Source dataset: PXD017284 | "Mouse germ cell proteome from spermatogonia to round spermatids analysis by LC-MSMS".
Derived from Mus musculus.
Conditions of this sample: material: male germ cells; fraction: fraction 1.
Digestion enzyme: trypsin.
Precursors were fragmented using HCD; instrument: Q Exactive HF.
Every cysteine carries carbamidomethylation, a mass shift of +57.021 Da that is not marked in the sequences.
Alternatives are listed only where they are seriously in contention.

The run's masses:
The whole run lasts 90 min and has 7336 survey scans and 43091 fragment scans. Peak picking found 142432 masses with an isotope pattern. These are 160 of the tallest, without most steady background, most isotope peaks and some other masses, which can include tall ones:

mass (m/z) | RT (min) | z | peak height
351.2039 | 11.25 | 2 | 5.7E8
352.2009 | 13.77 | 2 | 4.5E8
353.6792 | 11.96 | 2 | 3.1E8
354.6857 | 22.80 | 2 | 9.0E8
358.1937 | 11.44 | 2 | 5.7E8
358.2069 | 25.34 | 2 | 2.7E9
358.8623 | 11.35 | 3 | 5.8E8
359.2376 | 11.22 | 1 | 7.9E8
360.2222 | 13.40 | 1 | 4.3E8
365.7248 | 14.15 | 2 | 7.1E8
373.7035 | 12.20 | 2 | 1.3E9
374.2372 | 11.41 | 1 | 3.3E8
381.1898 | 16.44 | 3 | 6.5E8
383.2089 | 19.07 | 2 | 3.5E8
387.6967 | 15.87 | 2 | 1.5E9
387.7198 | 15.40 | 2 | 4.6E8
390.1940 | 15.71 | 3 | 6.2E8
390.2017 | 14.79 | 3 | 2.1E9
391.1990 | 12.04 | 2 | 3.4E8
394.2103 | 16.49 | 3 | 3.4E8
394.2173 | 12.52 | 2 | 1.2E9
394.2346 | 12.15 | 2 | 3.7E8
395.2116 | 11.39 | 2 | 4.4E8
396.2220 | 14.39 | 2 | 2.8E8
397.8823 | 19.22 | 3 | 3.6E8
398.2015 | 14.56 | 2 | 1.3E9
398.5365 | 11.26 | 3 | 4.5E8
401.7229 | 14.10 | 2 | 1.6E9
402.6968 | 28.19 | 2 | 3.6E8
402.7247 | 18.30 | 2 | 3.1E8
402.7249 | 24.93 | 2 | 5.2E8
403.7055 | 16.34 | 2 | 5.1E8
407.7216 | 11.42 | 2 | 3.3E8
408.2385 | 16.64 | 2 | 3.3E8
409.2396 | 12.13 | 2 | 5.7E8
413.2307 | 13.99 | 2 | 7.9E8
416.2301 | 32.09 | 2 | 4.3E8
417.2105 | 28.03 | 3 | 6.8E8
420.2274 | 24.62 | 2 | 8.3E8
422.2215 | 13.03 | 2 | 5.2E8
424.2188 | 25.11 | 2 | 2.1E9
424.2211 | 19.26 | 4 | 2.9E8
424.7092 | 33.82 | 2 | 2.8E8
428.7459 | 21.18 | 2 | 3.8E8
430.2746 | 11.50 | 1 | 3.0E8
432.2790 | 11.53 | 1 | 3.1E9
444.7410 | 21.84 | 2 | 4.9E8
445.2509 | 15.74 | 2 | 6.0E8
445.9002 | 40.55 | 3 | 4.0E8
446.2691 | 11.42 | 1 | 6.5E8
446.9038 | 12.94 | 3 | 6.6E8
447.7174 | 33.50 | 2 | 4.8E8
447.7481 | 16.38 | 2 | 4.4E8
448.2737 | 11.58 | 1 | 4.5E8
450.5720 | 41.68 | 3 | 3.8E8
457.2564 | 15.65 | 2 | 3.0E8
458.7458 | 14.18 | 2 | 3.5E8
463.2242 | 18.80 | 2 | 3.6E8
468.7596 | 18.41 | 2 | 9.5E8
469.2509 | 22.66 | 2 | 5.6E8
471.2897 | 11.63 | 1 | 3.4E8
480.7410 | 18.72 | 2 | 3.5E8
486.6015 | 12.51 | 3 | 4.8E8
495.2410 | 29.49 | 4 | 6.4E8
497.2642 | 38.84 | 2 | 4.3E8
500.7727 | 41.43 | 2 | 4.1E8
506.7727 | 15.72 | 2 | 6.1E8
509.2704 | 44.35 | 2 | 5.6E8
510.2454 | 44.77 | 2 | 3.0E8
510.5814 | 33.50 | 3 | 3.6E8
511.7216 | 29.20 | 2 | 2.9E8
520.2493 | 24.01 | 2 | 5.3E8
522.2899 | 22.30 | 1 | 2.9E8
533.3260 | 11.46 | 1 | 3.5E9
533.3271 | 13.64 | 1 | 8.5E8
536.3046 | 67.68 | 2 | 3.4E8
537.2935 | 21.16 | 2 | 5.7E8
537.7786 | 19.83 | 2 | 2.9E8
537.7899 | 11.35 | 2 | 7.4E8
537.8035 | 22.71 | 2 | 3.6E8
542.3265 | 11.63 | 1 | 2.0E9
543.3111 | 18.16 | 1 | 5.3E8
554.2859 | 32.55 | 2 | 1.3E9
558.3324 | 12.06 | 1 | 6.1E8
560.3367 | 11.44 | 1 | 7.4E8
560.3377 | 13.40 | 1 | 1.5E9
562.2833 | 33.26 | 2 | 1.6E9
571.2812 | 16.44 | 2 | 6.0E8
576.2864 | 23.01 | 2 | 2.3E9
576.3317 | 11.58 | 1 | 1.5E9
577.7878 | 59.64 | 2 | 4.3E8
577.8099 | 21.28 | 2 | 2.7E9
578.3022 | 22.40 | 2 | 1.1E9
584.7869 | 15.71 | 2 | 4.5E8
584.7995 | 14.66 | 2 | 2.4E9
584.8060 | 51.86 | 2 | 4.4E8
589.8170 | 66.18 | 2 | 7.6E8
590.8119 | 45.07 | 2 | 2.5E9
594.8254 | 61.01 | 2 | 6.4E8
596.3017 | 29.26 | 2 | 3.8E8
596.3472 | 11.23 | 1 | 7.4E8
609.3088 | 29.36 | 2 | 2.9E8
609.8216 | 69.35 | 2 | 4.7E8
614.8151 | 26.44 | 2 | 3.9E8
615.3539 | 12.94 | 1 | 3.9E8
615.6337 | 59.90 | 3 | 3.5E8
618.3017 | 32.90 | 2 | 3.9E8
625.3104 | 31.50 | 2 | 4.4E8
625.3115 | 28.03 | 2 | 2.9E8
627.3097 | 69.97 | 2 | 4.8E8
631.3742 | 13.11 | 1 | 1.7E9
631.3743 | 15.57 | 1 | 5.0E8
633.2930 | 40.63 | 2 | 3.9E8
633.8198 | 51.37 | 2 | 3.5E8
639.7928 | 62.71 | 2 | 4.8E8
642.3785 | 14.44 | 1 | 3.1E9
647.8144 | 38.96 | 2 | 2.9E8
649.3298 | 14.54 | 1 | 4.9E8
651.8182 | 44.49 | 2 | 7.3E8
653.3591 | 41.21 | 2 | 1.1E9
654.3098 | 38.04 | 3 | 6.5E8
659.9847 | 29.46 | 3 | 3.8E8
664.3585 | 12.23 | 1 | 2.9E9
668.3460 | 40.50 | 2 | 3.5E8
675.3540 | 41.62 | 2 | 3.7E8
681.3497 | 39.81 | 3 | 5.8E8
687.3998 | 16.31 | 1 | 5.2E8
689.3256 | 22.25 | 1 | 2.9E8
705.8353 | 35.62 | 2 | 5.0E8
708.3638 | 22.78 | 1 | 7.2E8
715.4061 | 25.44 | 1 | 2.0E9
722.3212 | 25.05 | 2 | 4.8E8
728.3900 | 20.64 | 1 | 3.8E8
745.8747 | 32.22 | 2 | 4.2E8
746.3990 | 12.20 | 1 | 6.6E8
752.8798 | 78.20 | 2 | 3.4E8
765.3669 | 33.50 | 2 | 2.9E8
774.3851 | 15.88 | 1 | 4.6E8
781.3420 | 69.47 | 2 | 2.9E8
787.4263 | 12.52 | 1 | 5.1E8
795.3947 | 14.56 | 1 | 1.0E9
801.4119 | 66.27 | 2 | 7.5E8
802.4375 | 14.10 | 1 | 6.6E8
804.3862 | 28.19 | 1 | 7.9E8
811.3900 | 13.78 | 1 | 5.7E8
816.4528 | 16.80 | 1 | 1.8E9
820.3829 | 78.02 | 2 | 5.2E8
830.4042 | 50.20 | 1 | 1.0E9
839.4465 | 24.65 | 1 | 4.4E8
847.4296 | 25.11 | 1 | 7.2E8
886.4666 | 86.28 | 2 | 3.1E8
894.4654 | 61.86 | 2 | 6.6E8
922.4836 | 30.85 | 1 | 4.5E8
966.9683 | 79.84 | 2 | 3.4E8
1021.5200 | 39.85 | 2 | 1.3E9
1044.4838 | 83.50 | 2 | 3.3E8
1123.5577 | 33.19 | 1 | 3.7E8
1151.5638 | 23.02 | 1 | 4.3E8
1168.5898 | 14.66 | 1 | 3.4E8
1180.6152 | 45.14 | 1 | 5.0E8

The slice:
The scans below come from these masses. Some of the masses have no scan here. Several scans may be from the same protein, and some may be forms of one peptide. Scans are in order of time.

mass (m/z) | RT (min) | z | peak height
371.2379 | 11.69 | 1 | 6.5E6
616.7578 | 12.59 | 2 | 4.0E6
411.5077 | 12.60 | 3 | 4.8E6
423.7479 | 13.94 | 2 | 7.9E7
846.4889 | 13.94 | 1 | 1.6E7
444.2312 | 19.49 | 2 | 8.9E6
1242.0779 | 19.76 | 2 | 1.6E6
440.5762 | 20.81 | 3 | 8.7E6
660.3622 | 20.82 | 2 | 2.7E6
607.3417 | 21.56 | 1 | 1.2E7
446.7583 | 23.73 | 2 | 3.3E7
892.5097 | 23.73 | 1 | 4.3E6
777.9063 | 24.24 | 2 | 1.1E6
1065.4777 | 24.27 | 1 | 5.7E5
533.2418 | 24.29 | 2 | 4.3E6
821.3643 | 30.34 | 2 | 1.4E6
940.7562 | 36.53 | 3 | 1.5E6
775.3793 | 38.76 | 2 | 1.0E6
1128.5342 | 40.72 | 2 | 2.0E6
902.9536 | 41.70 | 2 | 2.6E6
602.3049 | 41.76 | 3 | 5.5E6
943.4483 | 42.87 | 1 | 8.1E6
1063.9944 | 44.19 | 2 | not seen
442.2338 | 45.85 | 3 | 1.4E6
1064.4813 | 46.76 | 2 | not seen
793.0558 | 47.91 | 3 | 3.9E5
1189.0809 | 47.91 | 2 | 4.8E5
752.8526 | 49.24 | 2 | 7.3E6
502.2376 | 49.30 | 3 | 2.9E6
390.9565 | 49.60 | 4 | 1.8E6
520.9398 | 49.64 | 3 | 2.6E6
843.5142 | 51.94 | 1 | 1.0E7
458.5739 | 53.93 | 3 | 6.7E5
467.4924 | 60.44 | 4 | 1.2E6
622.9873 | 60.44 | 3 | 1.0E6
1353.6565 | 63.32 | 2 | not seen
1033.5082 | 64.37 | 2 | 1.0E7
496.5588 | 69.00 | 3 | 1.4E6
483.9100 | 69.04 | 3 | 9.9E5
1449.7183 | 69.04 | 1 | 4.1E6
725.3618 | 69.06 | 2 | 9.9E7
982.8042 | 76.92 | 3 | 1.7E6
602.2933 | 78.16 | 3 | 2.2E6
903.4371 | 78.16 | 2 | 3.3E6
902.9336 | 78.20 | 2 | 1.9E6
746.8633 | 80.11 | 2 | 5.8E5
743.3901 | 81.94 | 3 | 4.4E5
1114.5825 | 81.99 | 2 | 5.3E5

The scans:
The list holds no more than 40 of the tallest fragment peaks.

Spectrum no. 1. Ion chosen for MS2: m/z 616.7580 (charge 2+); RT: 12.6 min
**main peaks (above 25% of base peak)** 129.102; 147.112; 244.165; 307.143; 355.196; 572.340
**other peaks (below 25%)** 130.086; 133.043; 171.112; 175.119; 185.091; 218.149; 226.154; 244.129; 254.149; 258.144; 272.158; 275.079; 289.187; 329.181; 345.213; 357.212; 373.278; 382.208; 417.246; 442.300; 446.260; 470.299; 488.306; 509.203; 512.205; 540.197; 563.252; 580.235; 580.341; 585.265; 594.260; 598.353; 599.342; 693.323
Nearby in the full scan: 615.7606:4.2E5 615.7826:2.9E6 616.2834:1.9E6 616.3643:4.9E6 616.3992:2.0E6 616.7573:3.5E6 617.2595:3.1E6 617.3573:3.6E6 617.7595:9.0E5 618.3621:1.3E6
Best hit: CGGAGHIASDCK [99%]
Fragment annotation: 129.102 y1-H2O+, 130.086 y1-NH3+, 133.043 a1+, 147.112 y1+, 254.149 int. IAS-H2O, 272.158 int. IAS, 275.079 b3+, 307.143 y2+, 509.203 y4+, 512.205 a6+, 540.197 b6+, 580.235 y5+, 693.323 y6+

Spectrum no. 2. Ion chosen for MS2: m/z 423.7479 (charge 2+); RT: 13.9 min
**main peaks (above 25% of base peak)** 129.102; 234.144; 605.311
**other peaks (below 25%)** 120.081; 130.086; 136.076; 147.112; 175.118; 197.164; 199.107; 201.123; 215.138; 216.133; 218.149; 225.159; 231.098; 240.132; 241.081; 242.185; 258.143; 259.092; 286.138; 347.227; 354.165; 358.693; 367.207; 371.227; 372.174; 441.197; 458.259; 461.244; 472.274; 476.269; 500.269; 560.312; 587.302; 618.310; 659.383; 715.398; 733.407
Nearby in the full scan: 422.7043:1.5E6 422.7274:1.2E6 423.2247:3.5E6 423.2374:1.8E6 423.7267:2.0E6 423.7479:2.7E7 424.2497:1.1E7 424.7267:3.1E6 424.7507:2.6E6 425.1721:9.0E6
Best hit: LKEEISK [90%]
Fragment annotation: 129.102 y1-H2O+, 130.086 y1-NH3+, 147.112 y1+, 201.123 int. IS, 216.133 y2-H2O+, 225.159 b2-NH3+, 231.098 int. EE-CO, 234.144 y2+, 240.132 int. KE-H2O, 241.081 int. EE-H2O, 242.185 b2+, 258.143 int. KE, 259.092 int. EE, 347.227 y3+, 354.165 int. EEI-H2O, 358.693 y6-NH3++, 367.207 y6++, 371.227 b3+, 372.174 int. EEI, 458.259 y4-H2O+, 472.274 a4+, 476.269 y4+, 500.269 b4+, 587.302 y5-H2O+, 605.311 y5+, 715.398 y6-H2O+, 733.407 y6+

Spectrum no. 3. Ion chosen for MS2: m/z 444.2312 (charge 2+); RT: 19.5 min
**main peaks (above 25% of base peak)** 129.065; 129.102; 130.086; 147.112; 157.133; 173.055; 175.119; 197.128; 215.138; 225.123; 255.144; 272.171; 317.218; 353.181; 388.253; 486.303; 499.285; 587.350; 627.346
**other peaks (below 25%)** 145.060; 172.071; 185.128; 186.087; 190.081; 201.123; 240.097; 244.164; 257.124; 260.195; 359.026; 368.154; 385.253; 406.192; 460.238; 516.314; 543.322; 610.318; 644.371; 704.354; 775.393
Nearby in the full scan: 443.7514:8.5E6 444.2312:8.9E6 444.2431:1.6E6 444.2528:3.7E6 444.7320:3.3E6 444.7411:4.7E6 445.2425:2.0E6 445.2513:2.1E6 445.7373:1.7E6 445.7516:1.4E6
Best hit: DGQTTLPR [99%]
Fragment annotation: 145.060 a2+, 173.055 b2+, 175.119 y1+, 255.144 y2-NH3+, 272.171 y2+, 385.253 y3+, 486.303 y4+, 587.350 y5+

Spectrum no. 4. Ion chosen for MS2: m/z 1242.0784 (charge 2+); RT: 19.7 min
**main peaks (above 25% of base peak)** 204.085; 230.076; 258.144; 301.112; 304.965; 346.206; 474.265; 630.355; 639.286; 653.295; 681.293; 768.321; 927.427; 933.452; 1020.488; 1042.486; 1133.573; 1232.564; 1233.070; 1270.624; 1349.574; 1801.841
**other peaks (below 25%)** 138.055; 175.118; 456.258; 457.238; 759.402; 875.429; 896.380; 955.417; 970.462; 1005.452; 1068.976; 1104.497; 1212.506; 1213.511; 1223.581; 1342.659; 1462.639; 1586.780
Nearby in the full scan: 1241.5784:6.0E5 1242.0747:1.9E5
Best hit: NDAVSGHSQSSAAHISSSEGVQAQK isolated at M+1 [99%]
Fragment annotation: 230.076 b2+, 258.144 y2-NH3+, 301.112 b3+, 346.206 y3+, 457.238 y4-NH3+, 474.265 y4+, 630.355 y6+, 653.295 a7+, 681.293 b7+, 759.402 y7+, 768.321 b8+, 896.380 b9+, 933.452 y9+, 955.417 b20++, 1020.488 y10+, 1068.976 b22++, 1104.497 b23++, 1133.573 y11+, 1212.506 b13+, 1213.511 b13+ isotope, 1232.564 parent-H2O++, 1233.070 parent-NH3++, 1270.624 y12+, 1349.574 b14+, 1462.639 b15+, 1586.780 y16+, 1801.841 y18+

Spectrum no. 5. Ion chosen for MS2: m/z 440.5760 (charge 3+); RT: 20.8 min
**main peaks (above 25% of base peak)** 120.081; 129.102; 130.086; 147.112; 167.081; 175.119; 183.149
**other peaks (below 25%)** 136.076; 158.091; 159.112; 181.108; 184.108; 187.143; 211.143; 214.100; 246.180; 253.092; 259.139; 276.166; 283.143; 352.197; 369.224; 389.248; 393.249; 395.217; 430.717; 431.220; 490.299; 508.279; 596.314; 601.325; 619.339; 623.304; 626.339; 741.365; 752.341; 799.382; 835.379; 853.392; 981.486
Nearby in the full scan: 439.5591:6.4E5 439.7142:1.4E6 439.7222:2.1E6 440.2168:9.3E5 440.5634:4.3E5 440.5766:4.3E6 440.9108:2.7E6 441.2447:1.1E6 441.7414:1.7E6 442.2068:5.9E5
Best hit: KPLKTEDDFVK [99%]
Fragment annotation: 120.081 imm(F), 129.102 y1-H2O+, 130.086 y1-NH3+, 147.112 y1+, 246.180 y2+, 393.249 y3+, 508.279 y4+, 596.314 y10++, 623.304 y5+, 752.341 y6+, 835.379 y7-H2O+, 853.392 y7+, 981.486 y8+

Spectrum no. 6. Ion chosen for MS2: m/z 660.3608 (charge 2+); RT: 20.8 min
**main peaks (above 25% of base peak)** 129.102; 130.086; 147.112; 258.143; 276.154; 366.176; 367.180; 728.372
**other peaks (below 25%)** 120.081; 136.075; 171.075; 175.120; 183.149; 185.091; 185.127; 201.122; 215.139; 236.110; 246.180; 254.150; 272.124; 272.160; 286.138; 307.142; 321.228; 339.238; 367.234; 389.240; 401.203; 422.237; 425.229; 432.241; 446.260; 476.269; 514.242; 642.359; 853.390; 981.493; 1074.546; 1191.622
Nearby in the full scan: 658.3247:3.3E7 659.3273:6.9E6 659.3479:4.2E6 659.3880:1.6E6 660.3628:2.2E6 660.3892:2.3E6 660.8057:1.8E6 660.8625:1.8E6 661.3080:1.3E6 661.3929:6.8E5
Same neutral mass as scan 5, in a different charge state and at about the same time. The peaks in common include that scan's y1+, y2+, y7+ and y8+.
Best hit: KPLKTEDDFVK [99%]
Fragment annotation: 120.081 imm(F), 129.102 y1-H2O+, 130.086 y1-NH3+, 147.112 y1+, 246.180 y2+, 321.228 b3-H2O+, 339.238 b3+, 853.390 y7+, 981.493 y8+, 1074.546 b9+, 1191.622 y10+

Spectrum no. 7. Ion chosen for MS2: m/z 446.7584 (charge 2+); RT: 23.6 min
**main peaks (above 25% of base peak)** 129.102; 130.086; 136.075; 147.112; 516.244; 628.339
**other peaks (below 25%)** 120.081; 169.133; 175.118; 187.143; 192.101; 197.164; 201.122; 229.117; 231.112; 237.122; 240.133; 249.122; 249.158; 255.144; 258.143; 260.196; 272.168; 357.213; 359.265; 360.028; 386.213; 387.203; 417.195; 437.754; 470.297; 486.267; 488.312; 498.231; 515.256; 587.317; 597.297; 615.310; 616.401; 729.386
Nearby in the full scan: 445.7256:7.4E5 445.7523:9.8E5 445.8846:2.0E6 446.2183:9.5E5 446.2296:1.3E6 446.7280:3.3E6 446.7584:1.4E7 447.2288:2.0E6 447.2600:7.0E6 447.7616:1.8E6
Best hit: EFKEVLK [99%]
Fragment annotation: 120.081 imm(F), 129.102 y1-H2O+, 130.086 y1-NH3+, 147.112 y1+, 201.122 int. EV-CO, 229.117 int. EV, 240.133 int. KE-H2O, 249.122 a2+, 258.143 int. KE, 260.196 y2+, 357.213 int. KEV, 359.265 y3+, 387.203 b3-H2O+, 437.754 parent-H2O++, 470.297 y4-H2O+, 516.244 b4-H2O+, 615.310 b5-H2O+, 616.401 y5+, 729.386 b6-NH3+

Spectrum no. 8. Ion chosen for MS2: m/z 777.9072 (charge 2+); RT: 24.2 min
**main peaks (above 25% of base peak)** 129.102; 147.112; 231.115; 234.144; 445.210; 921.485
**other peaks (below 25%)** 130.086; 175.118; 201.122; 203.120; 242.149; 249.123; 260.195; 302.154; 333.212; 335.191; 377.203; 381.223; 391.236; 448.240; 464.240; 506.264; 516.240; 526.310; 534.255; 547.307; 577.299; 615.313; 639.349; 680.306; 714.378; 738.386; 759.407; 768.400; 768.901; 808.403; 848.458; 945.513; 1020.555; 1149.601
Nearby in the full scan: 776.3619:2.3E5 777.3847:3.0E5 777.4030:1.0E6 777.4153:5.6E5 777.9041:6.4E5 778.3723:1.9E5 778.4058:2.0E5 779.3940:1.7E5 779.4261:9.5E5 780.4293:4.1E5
Best hit: EFKEVLKSEETSK isolated at M+1 [99%]
Fragment annotation: 129.102 y1-H2O+, 130.086 y1-NH3+, 147.112 y1+, 234.144 y2+, 249.123 a2+, 335.191 y3+, 516.240 b4-H2O+, 534.255 b4+, 615.313 b5-H2O+, 639.349 y11++, 680.306 y6+, 768.400 parent-H2O++, 768.901 parent-H2O++ isotope, 808.403 y7+, 921.485 y8+, 1020.555 y9+, 1149.601 y10+

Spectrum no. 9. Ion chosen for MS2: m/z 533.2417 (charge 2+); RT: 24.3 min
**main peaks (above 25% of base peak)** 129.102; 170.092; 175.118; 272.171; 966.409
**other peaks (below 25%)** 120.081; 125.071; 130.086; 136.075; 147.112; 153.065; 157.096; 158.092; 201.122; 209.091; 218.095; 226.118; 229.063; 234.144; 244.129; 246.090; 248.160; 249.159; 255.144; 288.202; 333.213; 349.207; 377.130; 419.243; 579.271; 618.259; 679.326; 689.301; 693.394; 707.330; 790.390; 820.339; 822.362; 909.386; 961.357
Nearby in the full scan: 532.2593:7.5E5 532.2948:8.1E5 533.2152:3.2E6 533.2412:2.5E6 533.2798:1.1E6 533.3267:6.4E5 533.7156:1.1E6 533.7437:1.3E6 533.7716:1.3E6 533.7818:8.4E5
Best hit: VGSDQCMLR [99%]
Fragment annotation: 129.102 a2+, 157.096 b2+, 158.092 y1-NH3+, 175.118 y1+, 226.118 b3-H2O+, 244.129 b3+, 288.202 y2+, 419.243 y3+, 579.271 y4+, 707.330 y5+, 822.362 y6+, 909.386 y7+, 966.409 y8+

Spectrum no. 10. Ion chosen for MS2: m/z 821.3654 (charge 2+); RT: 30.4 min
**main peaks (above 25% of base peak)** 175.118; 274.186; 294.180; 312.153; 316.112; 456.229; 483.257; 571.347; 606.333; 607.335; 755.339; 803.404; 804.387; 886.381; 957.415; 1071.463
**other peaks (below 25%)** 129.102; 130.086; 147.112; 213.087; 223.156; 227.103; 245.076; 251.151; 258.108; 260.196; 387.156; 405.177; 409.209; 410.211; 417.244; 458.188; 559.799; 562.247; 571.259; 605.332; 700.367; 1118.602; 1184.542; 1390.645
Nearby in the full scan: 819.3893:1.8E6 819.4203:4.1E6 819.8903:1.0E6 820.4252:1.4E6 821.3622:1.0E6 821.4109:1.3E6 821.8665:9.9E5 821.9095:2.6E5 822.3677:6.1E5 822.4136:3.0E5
Best hit: AADEALNAMPSN[Deamidated]GSHR [99%]
Fragment annotation: 175.118 y1+, 258.108 b3+, 316.112 int. ADE, 456.229 y4+, 458.188 b5+, 571.259 y5+, 755.339 y7+, 886.381 y8+, 957.415 y9+, 1071.463 b11+, 1184.542 y11+

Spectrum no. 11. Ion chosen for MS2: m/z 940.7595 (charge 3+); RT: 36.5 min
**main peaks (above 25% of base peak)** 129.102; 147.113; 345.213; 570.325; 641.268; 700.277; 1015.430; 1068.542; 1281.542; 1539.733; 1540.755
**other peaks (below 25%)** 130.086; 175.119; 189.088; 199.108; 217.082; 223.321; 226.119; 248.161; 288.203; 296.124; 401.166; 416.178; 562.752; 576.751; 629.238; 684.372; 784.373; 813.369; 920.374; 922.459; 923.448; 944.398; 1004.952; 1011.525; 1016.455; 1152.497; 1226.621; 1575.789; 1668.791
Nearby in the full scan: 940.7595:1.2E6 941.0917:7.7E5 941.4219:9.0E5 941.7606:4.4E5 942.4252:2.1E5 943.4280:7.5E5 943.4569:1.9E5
Best hit: TDSGMHALMAHEPSESAGAQQNPQPTK [99%]
Fragment annotation: 129.102 y1-H2O+, 130.086 y1-NH3+, 147.113 y1+, 189.088 a2+, 199.108 int. PT, 217.082 b2+, 226.119 int. PQ, 248.161 y2+, 345.213 y3+, 401.166 int. PSES, 570.325 y5+, 576.751 b11++, 629.238 b6+, 641.268 b12++, 684.372 y6+, 700.277 b7+, 813.369 b8+, 923.448 y8-NH3+, 944.398 b9+, 1011.525 y9+, 1015.430 b10+, 1068.542 y10+, 1152.497 b11+, 1226.621 y12+, 1281.542 b12+, 1539.733 y15+, 1668.791 y16+

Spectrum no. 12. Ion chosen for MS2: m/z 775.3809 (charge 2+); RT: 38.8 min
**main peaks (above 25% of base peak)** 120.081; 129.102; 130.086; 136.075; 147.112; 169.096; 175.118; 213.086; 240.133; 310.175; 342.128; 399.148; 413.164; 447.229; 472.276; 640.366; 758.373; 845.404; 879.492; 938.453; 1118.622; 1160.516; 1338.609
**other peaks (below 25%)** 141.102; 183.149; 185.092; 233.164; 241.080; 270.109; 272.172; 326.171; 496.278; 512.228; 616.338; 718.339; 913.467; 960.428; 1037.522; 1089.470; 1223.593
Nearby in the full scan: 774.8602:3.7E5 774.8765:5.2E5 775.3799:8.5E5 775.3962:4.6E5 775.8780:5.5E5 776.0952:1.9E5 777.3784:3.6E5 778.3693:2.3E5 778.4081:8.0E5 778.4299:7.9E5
Best hit: LPDGEVNAQESVYK isolated at M+1 [99%]
Fragment annotation: 129.102 y1-H2O+, 130.086 y1-NH3+, 136.075 imm(Y), 147.112 y1+, 183.149 a2+, 270.109 int. PDG, 310.175 y2+, 326.171 b3+, 399.148 int. PDGE, 496.278 y4+, 512.228 b5+, 718.339 y13++, 938.453 y8+, 1037.522 y9+, 1223.593 y11+, 1338.609 y12+

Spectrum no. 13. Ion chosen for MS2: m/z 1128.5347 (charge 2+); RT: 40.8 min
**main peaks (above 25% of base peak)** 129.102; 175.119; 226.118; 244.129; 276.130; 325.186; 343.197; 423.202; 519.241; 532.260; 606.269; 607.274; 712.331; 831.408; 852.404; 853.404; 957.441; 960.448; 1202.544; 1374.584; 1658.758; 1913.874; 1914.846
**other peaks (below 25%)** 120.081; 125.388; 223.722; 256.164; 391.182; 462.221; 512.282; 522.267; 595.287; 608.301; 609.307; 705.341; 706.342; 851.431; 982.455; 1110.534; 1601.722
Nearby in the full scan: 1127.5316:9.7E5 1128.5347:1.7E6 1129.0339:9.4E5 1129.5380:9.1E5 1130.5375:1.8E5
Best hit: DKVPSAGGGIGDGGQEPTTGNWR [90%]
Fragment annotation: 175.119 y1+, 226.118 b2-H2O+, 244.129 b2+, 325.186 b3-H2O+, 343.197 b3+, 519.241 b12-NH3++, 532.260 y4+, 831.408 y7+, 957.441 y20++, 960.448 y8+, 1202.544 y11+, 1374.584 y13+, 1601.722 y16+, 1658.758 y17+, 1913.874 y20+

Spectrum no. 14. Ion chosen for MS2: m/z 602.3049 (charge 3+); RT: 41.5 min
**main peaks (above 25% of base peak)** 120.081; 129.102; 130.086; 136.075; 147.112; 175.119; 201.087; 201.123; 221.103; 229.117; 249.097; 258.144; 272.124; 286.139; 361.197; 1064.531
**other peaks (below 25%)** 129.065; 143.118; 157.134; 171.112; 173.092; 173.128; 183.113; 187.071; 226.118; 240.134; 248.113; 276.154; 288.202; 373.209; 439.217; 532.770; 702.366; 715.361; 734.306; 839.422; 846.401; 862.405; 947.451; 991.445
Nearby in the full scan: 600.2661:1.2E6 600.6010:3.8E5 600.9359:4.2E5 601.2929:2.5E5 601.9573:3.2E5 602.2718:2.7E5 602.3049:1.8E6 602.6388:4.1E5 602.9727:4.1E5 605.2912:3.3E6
Best hit: IDGIAEAAPQHLDTPEK [99%]
Fragment annotation: 129.102 y1-H2O+, 130.086 y1-NH3+, 147.112 y1+, 201.123 a2+, 229.117 b2+, 240.134 int. AAP, 258.144 a3+, 272.124 int. AEA, 276.154 y2+, 286.139 b3+, 373.209 y3+, 532.770 y9++, 702.366 y6+, 839.422 y7+, 1064.531 y9+

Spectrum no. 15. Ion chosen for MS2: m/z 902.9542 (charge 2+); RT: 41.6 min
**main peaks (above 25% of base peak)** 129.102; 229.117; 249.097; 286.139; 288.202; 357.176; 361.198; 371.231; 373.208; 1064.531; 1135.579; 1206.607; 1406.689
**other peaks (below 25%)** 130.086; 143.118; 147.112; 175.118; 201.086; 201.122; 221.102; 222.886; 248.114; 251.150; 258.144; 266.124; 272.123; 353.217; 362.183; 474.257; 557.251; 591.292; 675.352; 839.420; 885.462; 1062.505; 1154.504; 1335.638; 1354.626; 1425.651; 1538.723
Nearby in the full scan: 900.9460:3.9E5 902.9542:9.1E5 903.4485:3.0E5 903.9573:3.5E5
The same neutral mass as scan 14, in a different charge state and at about the same time. The peaks in common include scan 14's b2+, b3+, y1+, y3+, y7+ and y9+.
Best hit: IDGIAEAAPQHLDTPEK [99%]
Fragment annotation: 129.102 y1-H2O+, 130.086 y1-NH3+, 147.112 y1+, 201.086 int. AE, 201.122 a2+, 229.117 b2+, 251.150 int. HL, 258.144 a3+, 266.124 int. QH, 272.123 int. AEA, 286.139 b3+, 357.176 int. DGIA, 373.208 y3+, 474.257 y4+, 839.420 y7+, 1064.531 y9+, 1135.579 y10+, 1206.607 y11+, 1335.638 y12+, 1406.689 y13+

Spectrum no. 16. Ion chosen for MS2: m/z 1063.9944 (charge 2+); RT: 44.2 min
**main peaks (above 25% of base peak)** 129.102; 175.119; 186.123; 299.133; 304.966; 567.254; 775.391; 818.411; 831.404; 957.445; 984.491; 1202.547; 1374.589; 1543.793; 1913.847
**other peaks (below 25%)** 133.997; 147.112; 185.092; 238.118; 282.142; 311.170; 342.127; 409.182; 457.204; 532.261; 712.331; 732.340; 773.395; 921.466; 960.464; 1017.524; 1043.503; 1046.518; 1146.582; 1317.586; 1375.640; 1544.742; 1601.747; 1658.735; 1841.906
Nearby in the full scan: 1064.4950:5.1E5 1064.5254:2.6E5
Best hit: NVPSAGGGIGDGGQEPTTGNWR [99%]
Fragment annotation: 175.119 y1+, 185.092 int. PS, 186.123 a2+, 311.170 b3+, 532.261 y4+, 831.404 y7+, 957.445 y20++, 960.464 y8+, 1202.547 y11+, 1317.586 y12+, 1374.589 y13+, 1375.640 b16-H2O+, 1601.747 y16+, 1658.735 y17+, 1913.847 y20+

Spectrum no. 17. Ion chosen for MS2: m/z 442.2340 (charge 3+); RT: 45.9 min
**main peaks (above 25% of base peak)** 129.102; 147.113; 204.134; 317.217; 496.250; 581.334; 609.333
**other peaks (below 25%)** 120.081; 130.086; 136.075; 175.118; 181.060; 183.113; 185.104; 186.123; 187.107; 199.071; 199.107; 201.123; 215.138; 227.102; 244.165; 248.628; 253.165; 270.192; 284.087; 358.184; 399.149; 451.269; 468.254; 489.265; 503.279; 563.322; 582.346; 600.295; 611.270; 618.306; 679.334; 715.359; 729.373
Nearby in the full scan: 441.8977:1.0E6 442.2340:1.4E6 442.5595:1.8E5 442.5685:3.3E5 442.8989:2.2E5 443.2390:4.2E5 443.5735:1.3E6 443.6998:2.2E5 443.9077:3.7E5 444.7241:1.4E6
Best hit: KEFQKAM[Oxidation]EGLK [40%]; else KSDGKGGYVIDGK isolated at M+1 [5%]; else anything else [55%]
Fragment annotation, assuming the first: 120.081 imm(F), 129.102 y1-H2O+, 130.086 y1-NH3+, 147.113 y1+, 317.217 y3+

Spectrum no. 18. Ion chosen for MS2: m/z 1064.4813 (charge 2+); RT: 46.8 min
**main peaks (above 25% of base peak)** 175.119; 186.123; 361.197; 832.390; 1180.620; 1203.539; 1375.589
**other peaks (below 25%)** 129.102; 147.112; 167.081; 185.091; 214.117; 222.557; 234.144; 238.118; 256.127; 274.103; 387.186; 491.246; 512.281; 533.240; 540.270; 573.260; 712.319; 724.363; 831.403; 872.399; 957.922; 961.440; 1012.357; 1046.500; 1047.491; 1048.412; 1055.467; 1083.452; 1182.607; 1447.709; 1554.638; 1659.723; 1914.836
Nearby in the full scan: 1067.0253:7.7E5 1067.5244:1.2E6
Against scan 16, this peptide measures about 0.97 Da heavier. The peaks in common include that scan's y1+. Moved by the same mass: scan 16's y4+ to 533.240, y7+ to 832.390, y8+ to 961.440, y11+ to 1203.539, y13+ to 1375.589.
Best hit: NVPSAGGGIGDGGQEPTTGN[Deamidated]WR [90%]
Fragment annotation: 167.081 int. PS-H2O, 175.119 y1+, 185.091 int. PS, 186.123 a2+, 214.117 b2+, 238.118 int. PSA-H2O, 256.127 int. PSA, 274.103 int. TGN[Deamidated], 361.197 y2+, 533.240 y4+, 832.390 y7+, 957.922 y20++, 961.440 y8+, 1055.467 parent-H2O++, 1203.539 y11+, 1375.589 y13+, 1659.723 y17+, 1914.836 y20+

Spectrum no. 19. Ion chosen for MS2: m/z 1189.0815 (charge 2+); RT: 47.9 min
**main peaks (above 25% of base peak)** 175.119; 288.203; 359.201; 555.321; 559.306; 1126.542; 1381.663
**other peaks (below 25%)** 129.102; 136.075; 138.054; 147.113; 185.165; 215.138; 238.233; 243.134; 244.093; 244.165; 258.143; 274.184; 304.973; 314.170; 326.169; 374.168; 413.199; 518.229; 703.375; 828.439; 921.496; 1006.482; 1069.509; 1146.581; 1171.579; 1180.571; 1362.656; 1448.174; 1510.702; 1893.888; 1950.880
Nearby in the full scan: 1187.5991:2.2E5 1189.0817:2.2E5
Best hit: ELALGPSAQEPSAGPSGSGEPVPSR [99%]
Fragment annotation: 175.119 y1+, 215.138 a2+, 243.134 b2+, 314.170 b3+, 326.169 int. EPV, 359.201 y3+, 555.321 y5+, 1069.509 y11+, 1126.542 y12+, 1180.571 b12+, 1381.663 y15+, 1510.702 y16+, 1893.888 y20+, 1950.880 y21+

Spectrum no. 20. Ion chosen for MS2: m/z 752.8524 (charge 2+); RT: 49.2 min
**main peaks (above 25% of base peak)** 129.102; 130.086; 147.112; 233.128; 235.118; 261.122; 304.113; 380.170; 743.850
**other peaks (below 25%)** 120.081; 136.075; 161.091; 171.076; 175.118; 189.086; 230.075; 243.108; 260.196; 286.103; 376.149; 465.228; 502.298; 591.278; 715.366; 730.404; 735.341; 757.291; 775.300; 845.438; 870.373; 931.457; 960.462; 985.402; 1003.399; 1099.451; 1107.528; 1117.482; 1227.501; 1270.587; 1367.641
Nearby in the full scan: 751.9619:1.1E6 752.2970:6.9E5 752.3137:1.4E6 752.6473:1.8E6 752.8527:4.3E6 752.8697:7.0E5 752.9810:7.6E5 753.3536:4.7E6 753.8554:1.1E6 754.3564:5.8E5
Best hit: HPYFDDLDNQIK [99%]
Fragment annotation: 120.081 imm(F), 129.102 y1-H2O+, 130.086 y1-NH3+, 136.075 imm(Y), 147.112 y1+, 230.075 int. DN, 233.128 int. PY-CO, 235.118 b2+, 243.108 int. NQ, 260.196 y2+, 261.122 int. PY, 380.170 b3-H2O+, 502.298 y4+, 730.404 y6+, 743.850 parent-H2O++, 757.291 b6-H2O+, 775.300 b6+, 845.438 y7+, 870.373 b7-H2O+, 960.462 y8+, 985.402 b8-H2O+, 1099.451 b9-H2O+, 1107.528 y9+, 1227.501 b10-H2O+, 1270.587 y10+, 1367.641 y11+

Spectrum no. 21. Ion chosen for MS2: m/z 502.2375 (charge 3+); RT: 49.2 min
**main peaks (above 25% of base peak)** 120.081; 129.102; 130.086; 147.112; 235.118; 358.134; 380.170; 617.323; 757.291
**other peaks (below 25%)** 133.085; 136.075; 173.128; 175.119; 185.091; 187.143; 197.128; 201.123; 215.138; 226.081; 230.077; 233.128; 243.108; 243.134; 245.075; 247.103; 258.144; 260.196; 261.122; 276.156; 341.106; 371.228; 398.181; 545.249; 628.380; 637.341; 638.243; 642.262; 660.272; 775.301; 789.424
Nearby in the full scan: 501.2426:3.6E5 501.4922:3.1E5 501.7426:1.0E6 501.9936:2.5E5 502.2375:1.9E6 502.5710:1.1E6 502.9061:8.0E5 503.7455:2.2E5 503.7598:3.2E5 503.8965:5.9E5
The same neutral mass as scan 20, in a different charge state and at about the same time. The peaks in common include that scan's b2+, b6+, y1+ and y2+.
Best hit: HPYFDDLDNQIK [99%]
Fragment annotation: 120.081 imm(F), 129.102 y1-H2O+, 130.086 y1-NH3+, 136.075 imm(Y), 147.112 y1+, 230.077 int. DN, 233.128 int. PY-CO, 235.118 b2+, 243.108 int. NQ, 260.196 y2+, 261.122 int. PY, 358.134 int. DNQ, 371.228 y3-NH3+, 380.170 b3-H2O+, 398.181 b3+, 545.249 b4+, 617.323 y5+, 638.243 int. PYFDD, 642.262 b5-H2O+, 660.272 b5+, 757.291 b6-H2O+, 775.301 b6+

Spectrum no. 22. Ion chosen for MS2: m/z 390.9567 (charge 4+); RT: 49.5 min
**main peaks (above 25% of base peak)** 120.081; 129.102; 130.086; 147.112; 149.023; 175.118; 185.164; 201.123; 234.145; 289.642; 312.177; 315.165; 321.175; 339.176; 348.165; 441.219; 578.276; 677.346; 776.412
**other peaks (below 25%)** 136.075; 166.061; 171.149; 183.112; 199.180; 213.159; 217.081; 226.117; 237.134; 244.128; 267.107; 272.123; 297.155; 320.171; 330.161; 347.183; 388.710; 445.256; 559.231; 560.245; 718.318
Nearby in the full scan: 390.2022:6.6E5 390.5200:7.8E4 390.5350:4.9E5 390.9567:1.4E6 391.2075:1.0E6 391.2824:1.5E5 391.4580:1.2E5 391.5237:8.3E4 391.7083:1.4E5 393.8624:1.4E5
Best hit: AN[Deamidated]GVTDLLVVHEHR [95%]
Fragment annotation: 175.118 y1+, 183.112 int. VT-H2O, 185.164 int. LV-CO, 201.123 int. VT, 213.159 int. LV, 217.081 int. TD, 237.134 int. VH, 267.107 int. HE, 272.123 int. N[Deamidated]GV, 289.642 y4++, 312.177 y2+, 339.176 y5++, 388.710 y6++, 441.219 y3+, 445.256 y7++, 559.231 b6+, 578.276 y4+, 677.346 y5+, 776.412 y6+

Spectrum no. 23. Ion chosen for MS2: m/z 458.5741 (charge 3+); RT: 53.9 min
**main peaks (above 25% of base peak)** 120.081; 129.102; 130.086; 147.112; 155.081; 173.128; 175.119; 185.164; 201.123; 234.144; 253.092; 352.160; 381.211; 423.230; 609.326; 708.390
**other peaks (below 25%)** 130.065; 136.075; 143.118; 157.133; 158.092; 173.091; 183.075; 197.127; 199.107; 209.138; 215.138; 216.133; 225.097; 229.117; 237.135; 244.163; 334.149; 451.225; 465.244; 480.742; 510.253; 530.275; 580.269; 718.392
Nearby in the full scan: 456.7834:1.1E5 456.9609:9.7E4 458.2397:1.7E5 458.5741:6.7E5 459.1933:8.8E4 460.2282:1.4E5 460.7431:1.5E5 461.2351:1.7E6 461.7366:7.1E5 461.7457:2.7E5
Best hit: EALVDHVVEFSK isolated at M+1 [99%]
Fragment annotation: 120.081 imm(F), 129.102 y1-H2O+, 130.086 y1-NH3+, 147.112 y1+, 173.091 a2+, 183.075 b2-H2O+, 201.123 int. VE-CO, 209.138 int. HV-CO, 216.133 y2-H2O+, 225.097 int. DH-CO, 229.117 int. VE, 234.144 y2+, 237.135 int. HV, 253.092 int. DH, 352.160 int. VDH, 381.211 y3+, 423.230 y7++, 451.225 int. VDHV, 465.244 int. LVDH, 480.742 y8++, 510.253 y4+, 530.275 y9++, 609.326 y5+, 708.390 y6+

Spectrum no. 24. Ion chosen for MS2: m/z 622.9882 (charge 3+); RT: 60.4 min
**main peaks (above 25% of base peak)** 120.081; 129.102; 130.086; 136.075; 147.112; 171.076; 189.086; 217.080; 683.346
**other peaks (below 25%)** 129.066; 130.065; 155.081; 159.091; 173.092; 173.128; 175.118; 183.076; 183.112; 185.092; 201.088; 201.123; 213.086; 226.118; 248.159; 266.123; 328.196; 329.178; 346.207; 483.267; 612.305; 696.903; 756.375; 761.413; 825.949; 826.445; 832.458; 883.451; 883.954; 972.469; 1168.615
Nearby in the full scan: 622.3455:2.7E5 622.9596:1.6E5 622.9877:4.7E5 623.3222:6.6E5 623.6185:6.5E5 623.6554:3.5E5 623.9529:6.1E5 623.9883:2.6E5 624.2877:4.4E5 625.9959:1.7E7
Best hit: TDEELLRDLVAEHQAK [99%]
Fragment annotation: 129.102 y1-H2O+, 130.086 y1-NH3+, 147.112 y1+, 189.086 a2+, 201.123 y2-NH3+, 217.080 b2+, 328.196 y3-H2O+, 329.178 y3-NH3+, 346.207 y3+, 483.267 y4+, 612.305 y5+, 683.346 y6+, 696.903 y12++, 761.413 y13++, 825.949 y14++, 826.445 y14++ isotope, 883.451 y15++, 883.954 y15++ isotope, 972.469 b8+

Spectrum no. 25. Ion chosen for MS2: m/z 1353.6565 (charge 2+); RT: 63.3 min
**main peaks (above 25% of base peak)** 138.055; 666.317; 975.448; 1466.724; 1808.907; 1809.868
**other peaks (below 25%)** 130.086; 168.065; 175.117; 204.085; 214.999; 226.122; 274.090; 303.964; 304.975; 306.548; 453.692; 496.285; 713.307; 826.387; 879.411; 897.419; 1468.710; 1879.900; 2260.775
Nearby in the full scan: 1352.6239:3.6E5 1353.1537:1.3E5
Best hit: AGSGEDPVLAPSGTPPPSIPPDETFGGR isolated at M+1 [90%]
Fragment annotation: 175.117 y1+, 666.317 y6+, 713.307 b8+, 826.387 b9+, 879.411 b10-H2O+, 897.419 b10+, 975.448 y9+, 1466.724 y14+, 1808.907 y18+, 1809.868 b20-H2O+, 1879.900 y19+

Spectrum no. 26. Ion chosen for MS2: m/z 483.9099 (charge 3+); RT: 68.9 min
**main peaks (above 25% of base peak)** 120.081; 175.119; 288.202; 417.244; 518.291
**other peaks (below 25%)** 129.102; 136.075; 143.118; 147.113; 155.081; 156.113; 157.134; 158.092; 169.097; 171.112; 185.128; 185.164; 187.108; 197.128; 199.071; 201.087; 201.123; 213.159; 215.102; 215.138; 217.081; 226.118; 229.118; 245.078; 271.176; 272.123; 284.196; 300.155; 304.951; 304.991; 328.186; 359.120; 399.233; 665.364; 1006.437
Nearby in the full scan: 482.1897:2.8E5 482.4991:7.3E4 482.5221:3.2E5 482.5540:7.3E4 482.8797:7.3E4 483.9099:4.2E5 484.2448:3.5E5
Best hit: VDLVDENFTELR [99%]
Fragment annotation: 120.081 imm(F), 158.092 y1-NH3+, 175.119 y1+, 185.164 int. LV-CO, 187.108 a2+, 201.123 int. DL-CO, 213.159 int. LV, 215.102 b2+, 217.081 int. DE-CO, 229.118 int. DL, 245.078 int. DE, 271.176 y2-NH3+, 288.202 y2+, 328.186 b3+, 359.120 int. DEN, 399.233 y3-H2O+, 417.244 y3+, 518.291 y4+, 665.364 y5+, 1006.437 y8-NH3+

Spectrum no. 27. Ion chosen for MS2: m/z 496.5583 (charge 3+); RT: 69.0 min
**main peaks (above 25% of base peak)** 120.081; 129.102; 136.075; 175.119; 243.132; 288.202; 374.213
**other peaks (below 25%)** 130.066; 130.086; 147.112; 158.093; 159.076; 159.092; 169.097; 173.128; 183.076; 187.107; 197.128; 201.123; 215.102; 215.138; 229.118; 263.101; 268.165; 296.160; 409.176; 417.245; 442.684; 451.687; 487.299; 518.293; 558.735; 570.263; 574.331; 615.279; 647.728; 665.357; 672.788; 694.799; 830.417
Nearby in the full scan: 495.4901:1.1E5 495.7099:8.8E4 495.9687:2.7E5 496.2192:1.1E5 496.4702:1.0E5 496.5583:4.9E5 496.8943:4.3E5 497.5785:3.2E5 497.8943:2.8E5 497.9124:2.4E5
Against scan 26, the neutral mass is about 37.95 Da heavier. Shared peaks include that scan's b2+, y1+, y2+, y3+, y4+ and y5+.
Best hit: VDLVDENFTELR plus a calcium ion in place of two protons (+37.947 Da), site not determined [90%]
Fragment annotation: 120.081 imm(F), 158.093 y1-NH3+, 175.119 y1+, 187.107 a2+, 215.102 b2+, 288.202 y2+, 417.245 y3+, 518.293 y4+, 665.357 y5+, 694.799 y11++

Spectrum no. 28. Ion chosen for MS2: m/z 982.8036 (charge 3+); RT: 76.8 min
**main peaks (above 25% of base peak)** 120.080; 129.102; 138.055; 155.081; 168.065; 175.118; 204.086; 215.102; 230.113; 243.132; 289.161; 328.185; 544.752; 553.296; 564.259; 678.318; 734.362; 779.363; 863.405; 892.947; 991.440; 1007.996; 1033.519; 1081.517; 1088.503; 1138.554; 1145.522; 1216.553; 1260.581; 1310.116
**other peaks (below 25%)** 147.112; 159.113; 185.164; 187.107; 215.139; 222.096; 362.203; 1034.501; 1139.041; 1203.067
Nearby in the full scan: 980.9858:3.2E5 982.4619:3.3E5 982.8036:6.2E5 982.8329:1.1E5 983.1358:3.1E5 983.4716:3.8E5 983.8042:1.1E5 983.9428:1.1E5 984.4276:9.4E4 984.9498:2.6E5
Relative to scan 26, this peptide measures about 1496.68 Da heavier. Shared peaks include scan 26's b2+, b3+ and y1+.
Best hit: VDLVDENFTELRGEIAGPPDTPYEGGR [99%]
Fragment annotation: 120.080 imm(F), 155.081 int. GP, 175.118 y1+, 187.107 a2+, 215.102 b2+, 215.139 int. EL-CO, 243.132 int. EL, 289.161 y3+, 328.185 b3+, 544.752 y10++, 564.259 y11-H2O++, 678.318 y6+, 779.363 y7+, 892.947 y17++, 991.440 y9+, 1007.996 y19++, 1081.517 y20++, 1088.503 y10+, 1138.554 y21++, 1145.522 y11+, 1203.067 y22++, 1216.553 y12+, 1260.581 y23++, 1310.116 y24++

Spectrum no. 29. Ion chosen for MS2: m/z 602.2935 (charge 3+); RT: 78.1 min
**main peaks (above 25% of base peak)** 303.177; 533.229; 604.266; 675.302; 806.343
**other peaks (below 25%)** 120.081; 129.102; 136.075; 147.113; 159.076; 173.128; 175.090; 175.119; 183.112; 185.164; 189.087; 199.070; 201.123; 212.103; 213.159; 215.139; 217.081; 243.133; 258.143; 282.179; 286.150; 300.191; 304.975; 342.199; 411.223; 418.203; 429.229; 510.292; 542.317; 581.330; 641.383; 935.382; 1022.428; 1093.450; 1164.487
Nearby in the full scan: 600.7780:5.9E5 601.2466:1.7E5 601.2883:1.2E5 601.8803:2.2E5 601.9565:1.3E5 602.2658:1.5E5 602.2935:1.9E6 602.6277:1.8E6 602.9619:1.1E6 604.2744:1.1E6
Best hit: LSVIEVAASEMAADDQR [99%]
Fragment annotation: 159.076 int. AS, 173.128 a2+, 175.119 y1+, 183.112 b2-H2O+, 185.164 int. VI-CO, 189.087 int. SE-CO, 199.070 int. SE-H2O, 201.123 b2+, 213.159 int. VI, 215.139 int. IE-CO, 217.081 int. SE, 243.133 int. IE, 282.179 b3-H2O+, 286.150 y2-NH3+, 300.191 b3+, 303.177 y2+, 342.199 int. VIE, 418.203 y3+, 429.229 int. SVIE, 533.229 y4+, 542.317 b5+, 604.266 y5+, 641.383 b6+, 675.302 y6+, 806.343 y7+, 935.382 y8+, 1093.450 y10+, 1164.487 y11+

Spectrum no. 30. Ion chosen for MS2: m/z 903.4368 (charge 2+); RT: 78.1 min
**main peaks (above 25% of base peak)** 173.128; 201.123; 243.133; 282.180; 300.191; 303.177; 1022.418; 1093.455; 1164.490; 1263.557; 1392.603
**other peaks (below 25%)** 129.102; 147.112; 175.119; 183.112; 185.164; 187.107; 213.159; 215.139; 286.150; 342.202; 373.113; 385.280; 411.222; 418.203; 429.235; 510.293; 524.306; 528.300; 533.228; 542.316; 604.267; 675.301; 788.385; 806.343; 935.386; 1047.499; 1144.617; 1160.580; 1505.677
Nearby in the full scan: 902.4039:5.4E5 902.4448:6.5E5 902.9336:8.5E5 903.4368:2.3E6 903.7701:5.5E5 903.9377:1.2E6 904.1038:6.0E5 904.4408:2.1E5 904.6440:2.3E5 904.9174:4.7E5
Best hit: LSVIEVAASEMAADDQR isolated at M+1 [99%]
Fragment annotation: 173.128 a2+, 175.119 y1+, 183.112 b2-H2O+, 185.164 int. VI-CO, 187.107 int. SV, 201.123 b2+, 213.159 int. VI, 215.139 int. IE-CO, 243.133 int. IE, 282.180 b3-H2O+, 286.150 y2-NH3+, 300.191 b3+, 303.177 y2+, 342.202 int. VIE, 418.203 y3+, 429.235 int. SVIE, 524.306 b5-H2O+, 533.228 y4+, 542.316 b5+, 604.267 y5+, 675.301 y6+, 806.343 y7+, 935.386 y8+, 1022.418 y9+, 1093.455 y10+, 1164.490 y11+, 1263.557 y12+, 1392.603 y13+, 1505.677 y14+

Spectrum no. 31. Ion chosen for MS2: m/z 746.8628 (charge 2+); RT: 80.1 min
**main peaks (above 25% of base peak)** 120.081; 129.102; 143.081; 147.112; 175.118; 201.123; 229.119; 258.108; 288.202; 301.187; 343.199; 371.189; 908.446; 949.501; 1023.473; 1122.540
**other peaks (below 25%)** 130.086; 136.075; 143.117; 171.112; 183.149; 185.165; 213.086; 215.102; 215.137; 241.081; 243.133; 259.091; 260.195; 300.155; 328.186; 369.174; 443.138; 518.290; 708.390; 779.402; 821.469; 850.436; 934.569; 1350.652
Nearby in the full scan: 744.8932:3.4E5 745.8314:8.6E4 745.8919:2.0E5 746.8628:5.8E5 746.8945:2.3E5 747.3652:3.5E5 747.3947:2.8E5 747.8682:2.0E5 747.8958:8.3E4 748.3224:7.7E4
Relative to scan 26, the neutral mass is about 43.00 Da heavier. Shared peaks include scan 26's y1+, y2+ and y4+. Moved by the same mass: scan 26's b2+ to 258.108, b3+ to 371.189.
Best hit: [Carbamyl]-VDLVDENFTELR [85%]; else anything else [15%]
Fragment annotation: 120.081 imm(F), 143.081 b1+, 175.118 y1+, 201.123 int. DL-CO, 215.102 int. VD, 215.137 int. EL-CO, 229.119 int. DL, 243.133 int. EL, 258.108 b2+, 288.202 y2+, 328.186 int. DLV, 343.199 a3+, 371.189 b3+, 518.290 y4+, 779.402 y6+, 908.446 y7+, 1023.473 y8+, 1122.540 y9+, 1350.652 y11+

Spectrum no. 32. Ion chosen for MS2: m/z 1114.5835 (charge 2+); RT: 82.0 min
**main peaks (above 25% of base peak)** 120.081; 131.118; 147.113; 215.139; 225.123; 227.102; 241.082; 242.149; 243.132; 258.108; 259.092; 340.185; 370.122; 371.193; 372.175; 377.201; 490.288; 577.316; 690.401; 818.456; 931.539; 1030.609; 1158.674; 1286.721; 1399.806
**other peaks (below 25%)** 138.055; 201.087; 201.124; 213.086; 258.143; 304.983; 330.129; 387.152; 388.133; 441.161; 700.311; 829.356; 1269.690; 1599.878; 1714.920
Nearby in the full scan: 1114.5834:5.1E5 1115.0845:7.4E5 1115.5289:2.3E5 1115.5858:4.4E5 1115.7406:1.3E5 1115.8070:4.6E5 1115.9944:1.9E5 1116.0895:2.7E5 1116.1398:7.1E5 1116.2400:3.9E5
Best hit: LQEEEAELQQVLQLSLTEK [99%]
Fragment annotation: 147.113 y1+, 201.087 int. EA, 201.124 int. LS, 215.139 int. LT, 225.123 b2-NH3+, 241.082 int. EE-H2O, 242.149 b2+, 243.132 int. EL, 258.108 int. QE, 258.143 y2-H2O+, 259.092 int. EE, 330.129 int. EEA, 370.122 int. EEE-H2O, 371.193 b3+, 377.201 y3+, 387.152 int. QEE, 388.133 int. EEE, 490.288 y4+, 577.316 y5+, 690.401 y6+, 700.311 b6+, 818.456 y7+, 829.356 b7+, 931.539 y8+, 1030.609 y9+, 1158.674 y10+, 1269.690 y11-NH3+, 1286.721 y11+, 1399.806 y12+, 1599.878 y14+

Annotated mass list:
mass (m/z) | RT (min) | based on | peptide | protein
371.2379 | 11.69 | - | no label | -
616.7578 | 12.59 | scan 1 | CGGAGHIASDCK | Sf1
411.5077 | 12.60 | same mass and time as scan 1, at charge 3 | CGGAGHIASDCK | Sf1
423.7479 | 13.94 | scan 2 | LKEEISK | -
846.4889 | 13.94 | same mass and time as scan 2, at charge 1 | LKEEISK | -
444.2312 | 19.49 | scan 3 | DGQTTLPR | Rrp1b
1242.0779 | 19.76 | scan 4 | NDAVSGHSQSSAAHISSSEGVQAQK isolated at M+1 | Rrp1b
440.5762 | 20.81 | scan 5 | KPLKTEDDFVK | Rrp1b
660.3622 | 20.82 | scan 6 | KPLKTEDDFVK | Rrp1b
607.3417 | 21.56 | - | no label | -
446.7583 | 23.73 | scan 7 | EFKEVLK | Ube2k
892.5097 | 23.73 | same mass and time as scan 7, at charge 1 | EFKEVLK | Ube2k
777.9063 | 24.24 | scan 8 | EFKEVLKSEETSK isolated at M+1 | Ube2k
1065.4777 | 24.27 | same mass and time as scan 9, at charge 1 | VGSDQCMLR | Cxadr
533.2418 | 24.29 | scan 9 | VGSDQCMLR | Cxadr
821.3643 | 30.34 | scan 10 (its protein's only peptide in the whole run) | AADEALNAMPSN[Deamidated]GSHR | Stim1 (rests on one peptide)
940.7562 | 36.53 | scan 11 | TDSGMHALMAHEPSESAGAQQNPQPTK | Ssh2
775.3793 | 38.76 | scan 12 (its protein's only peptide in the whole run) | LPDGEVNAQESVYK isolated at M+1 | Qser1 (rests on one peptide)
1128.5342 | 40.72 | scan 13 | DKVPSAGGGIGDGGQEPTTGNWR | a variant or close relative of Dnm1l
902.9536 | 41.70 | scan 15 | IDGIAEAAPQHLDTPEK | Rpusd2
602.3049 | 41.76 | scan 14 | IDGIAEAAPQHLDTPEK | Rpusd2
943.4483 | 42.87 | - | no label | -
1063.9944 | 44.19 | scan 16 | NVPSAGGGIGDGGQEPTTGNWR | Dnm1l
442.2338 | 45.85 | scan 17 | KEFQKAM[Oxidation]EGLK (only a guess) | Ryr3, if the peptide is right
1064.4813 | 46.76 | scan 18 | NVPSAGGGIGDGGQEPTTGN[Deamidated]WR | Dnm1l
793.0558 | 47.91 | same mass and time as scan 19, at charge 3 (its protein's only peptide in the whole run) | ELALGPSAQEPSAGPSGSGEPVPSR | Neil2 (rests on one peptide)
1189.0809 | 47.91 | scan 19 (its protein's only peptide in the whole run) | ELALGPSAQEPSAGPSGSGEPVPSR | Neil2 (rests on one peptide)
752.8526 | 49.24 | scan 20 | HPYFDDLDNQIK | Cdk1
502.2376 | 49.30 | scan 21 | HPYFDDLDNQIK | Cdk1
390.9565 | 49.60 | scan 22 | AN[Deamidated]GVTDLLVVHEHR | Imp4
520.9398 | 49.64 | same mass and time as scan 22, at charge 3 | AN[Deamidated]GVTDLLVVHEHR | Imp4
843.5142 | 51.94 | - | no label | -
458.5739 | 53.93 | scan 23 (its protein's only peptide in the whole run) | EALVDHVVEFSK isolated at M+1 | Neil2 (rests on one peptide)
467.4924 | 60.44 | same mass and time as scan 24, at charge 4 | TDEELLRDLVAEHQAK | Rpusd2
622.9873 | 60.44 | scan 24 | TDEELLRDLVAEHQAK | Rpusd2
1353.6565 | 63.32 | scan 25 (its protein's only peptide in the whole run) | AGSGEDPVLAPSGTPPPSIPPDETFGGR isolated at M+1 | Pelp1 (rests on one peptide)
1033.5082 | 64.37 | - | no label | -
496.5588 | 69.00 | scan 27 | VDLVDENFTELR plus a calcium ion in place of two protons (+37.947 Da), site not determined | Ube2k
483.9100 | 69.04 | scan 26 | VDLVDENFTELR | Ube2k
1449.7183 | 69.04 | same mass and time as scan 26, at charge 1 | VDLVDENFTELR | Ube2k
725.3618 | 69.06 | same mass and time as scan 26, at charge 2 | VDLVDENFTELR | Ube2k
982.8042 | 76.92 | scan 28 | VDLVDENFTELRGEIAGPPDTPYEGGR | Ube2k
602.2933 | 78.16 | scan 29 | LSVIEVAASEMAADDQR | Ssh2
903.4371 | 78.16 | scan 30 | LSVIEVAASEMAADDQR isolated at M+1 | Ssh2
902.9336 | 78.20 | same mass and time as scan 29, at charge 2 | LSVIEVAASEMAADDQR | Ssh2
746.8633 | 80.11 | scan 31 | [Carbamyl]-VDLVDENFTELR | Ube2k
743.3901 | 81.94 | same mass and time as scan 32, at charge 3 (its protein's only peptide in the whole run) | LQEEEAELQQVLQLSLTEK | Ankrd13a (rests on one peptide)
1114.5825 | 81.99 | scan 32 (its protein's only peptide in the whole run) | LQEEEAELQQVLQLSLTEK | Ankrd13a (rests on one peptide)

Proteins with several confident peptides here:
- Scans 3, 4, 5 and 6: 3 peptides of Ribosomal RNA processing protein 1 homolog B (Rrp1b, Q91YK2). These scans cover residues 479-503, 534-541 and 600-610 of its 724 residues.
- Scans 7, 8, 26, 27, 28 and 31: 4 peptides of Ubiquitin-conjugating enzyme E2 K (Ube2k, P61087). These scans cover residues 12-24 and 29-55 of its 200 residues.
- Scans 11, 29 and 30: 2 peptides of Protein phosphatase Slingshot homolog 2 (Ssh2, Q5SW75). These scans cover residues 689-705 and 1295-1321 of its 1423 residues.
- Scans 13, 16 and 18: 2 peptides of Dynamin-1-like protein (Dnm1l, Q8K1M6) or of its close relatives.
- Scans 14, 15 and 24: 2 peptides of Pseudouridylate synthase RPUSD2 (Rpusd2, Q149F1). These scans cover residues 420-435 and 477-493 of its 553 residues.
- Scans 19 and 23: 2 peptides of Endonuclease 8-like 2 (Neil2, Q6R2P8). These scans cover residues 84-108 and 254-265 of its 329 residues.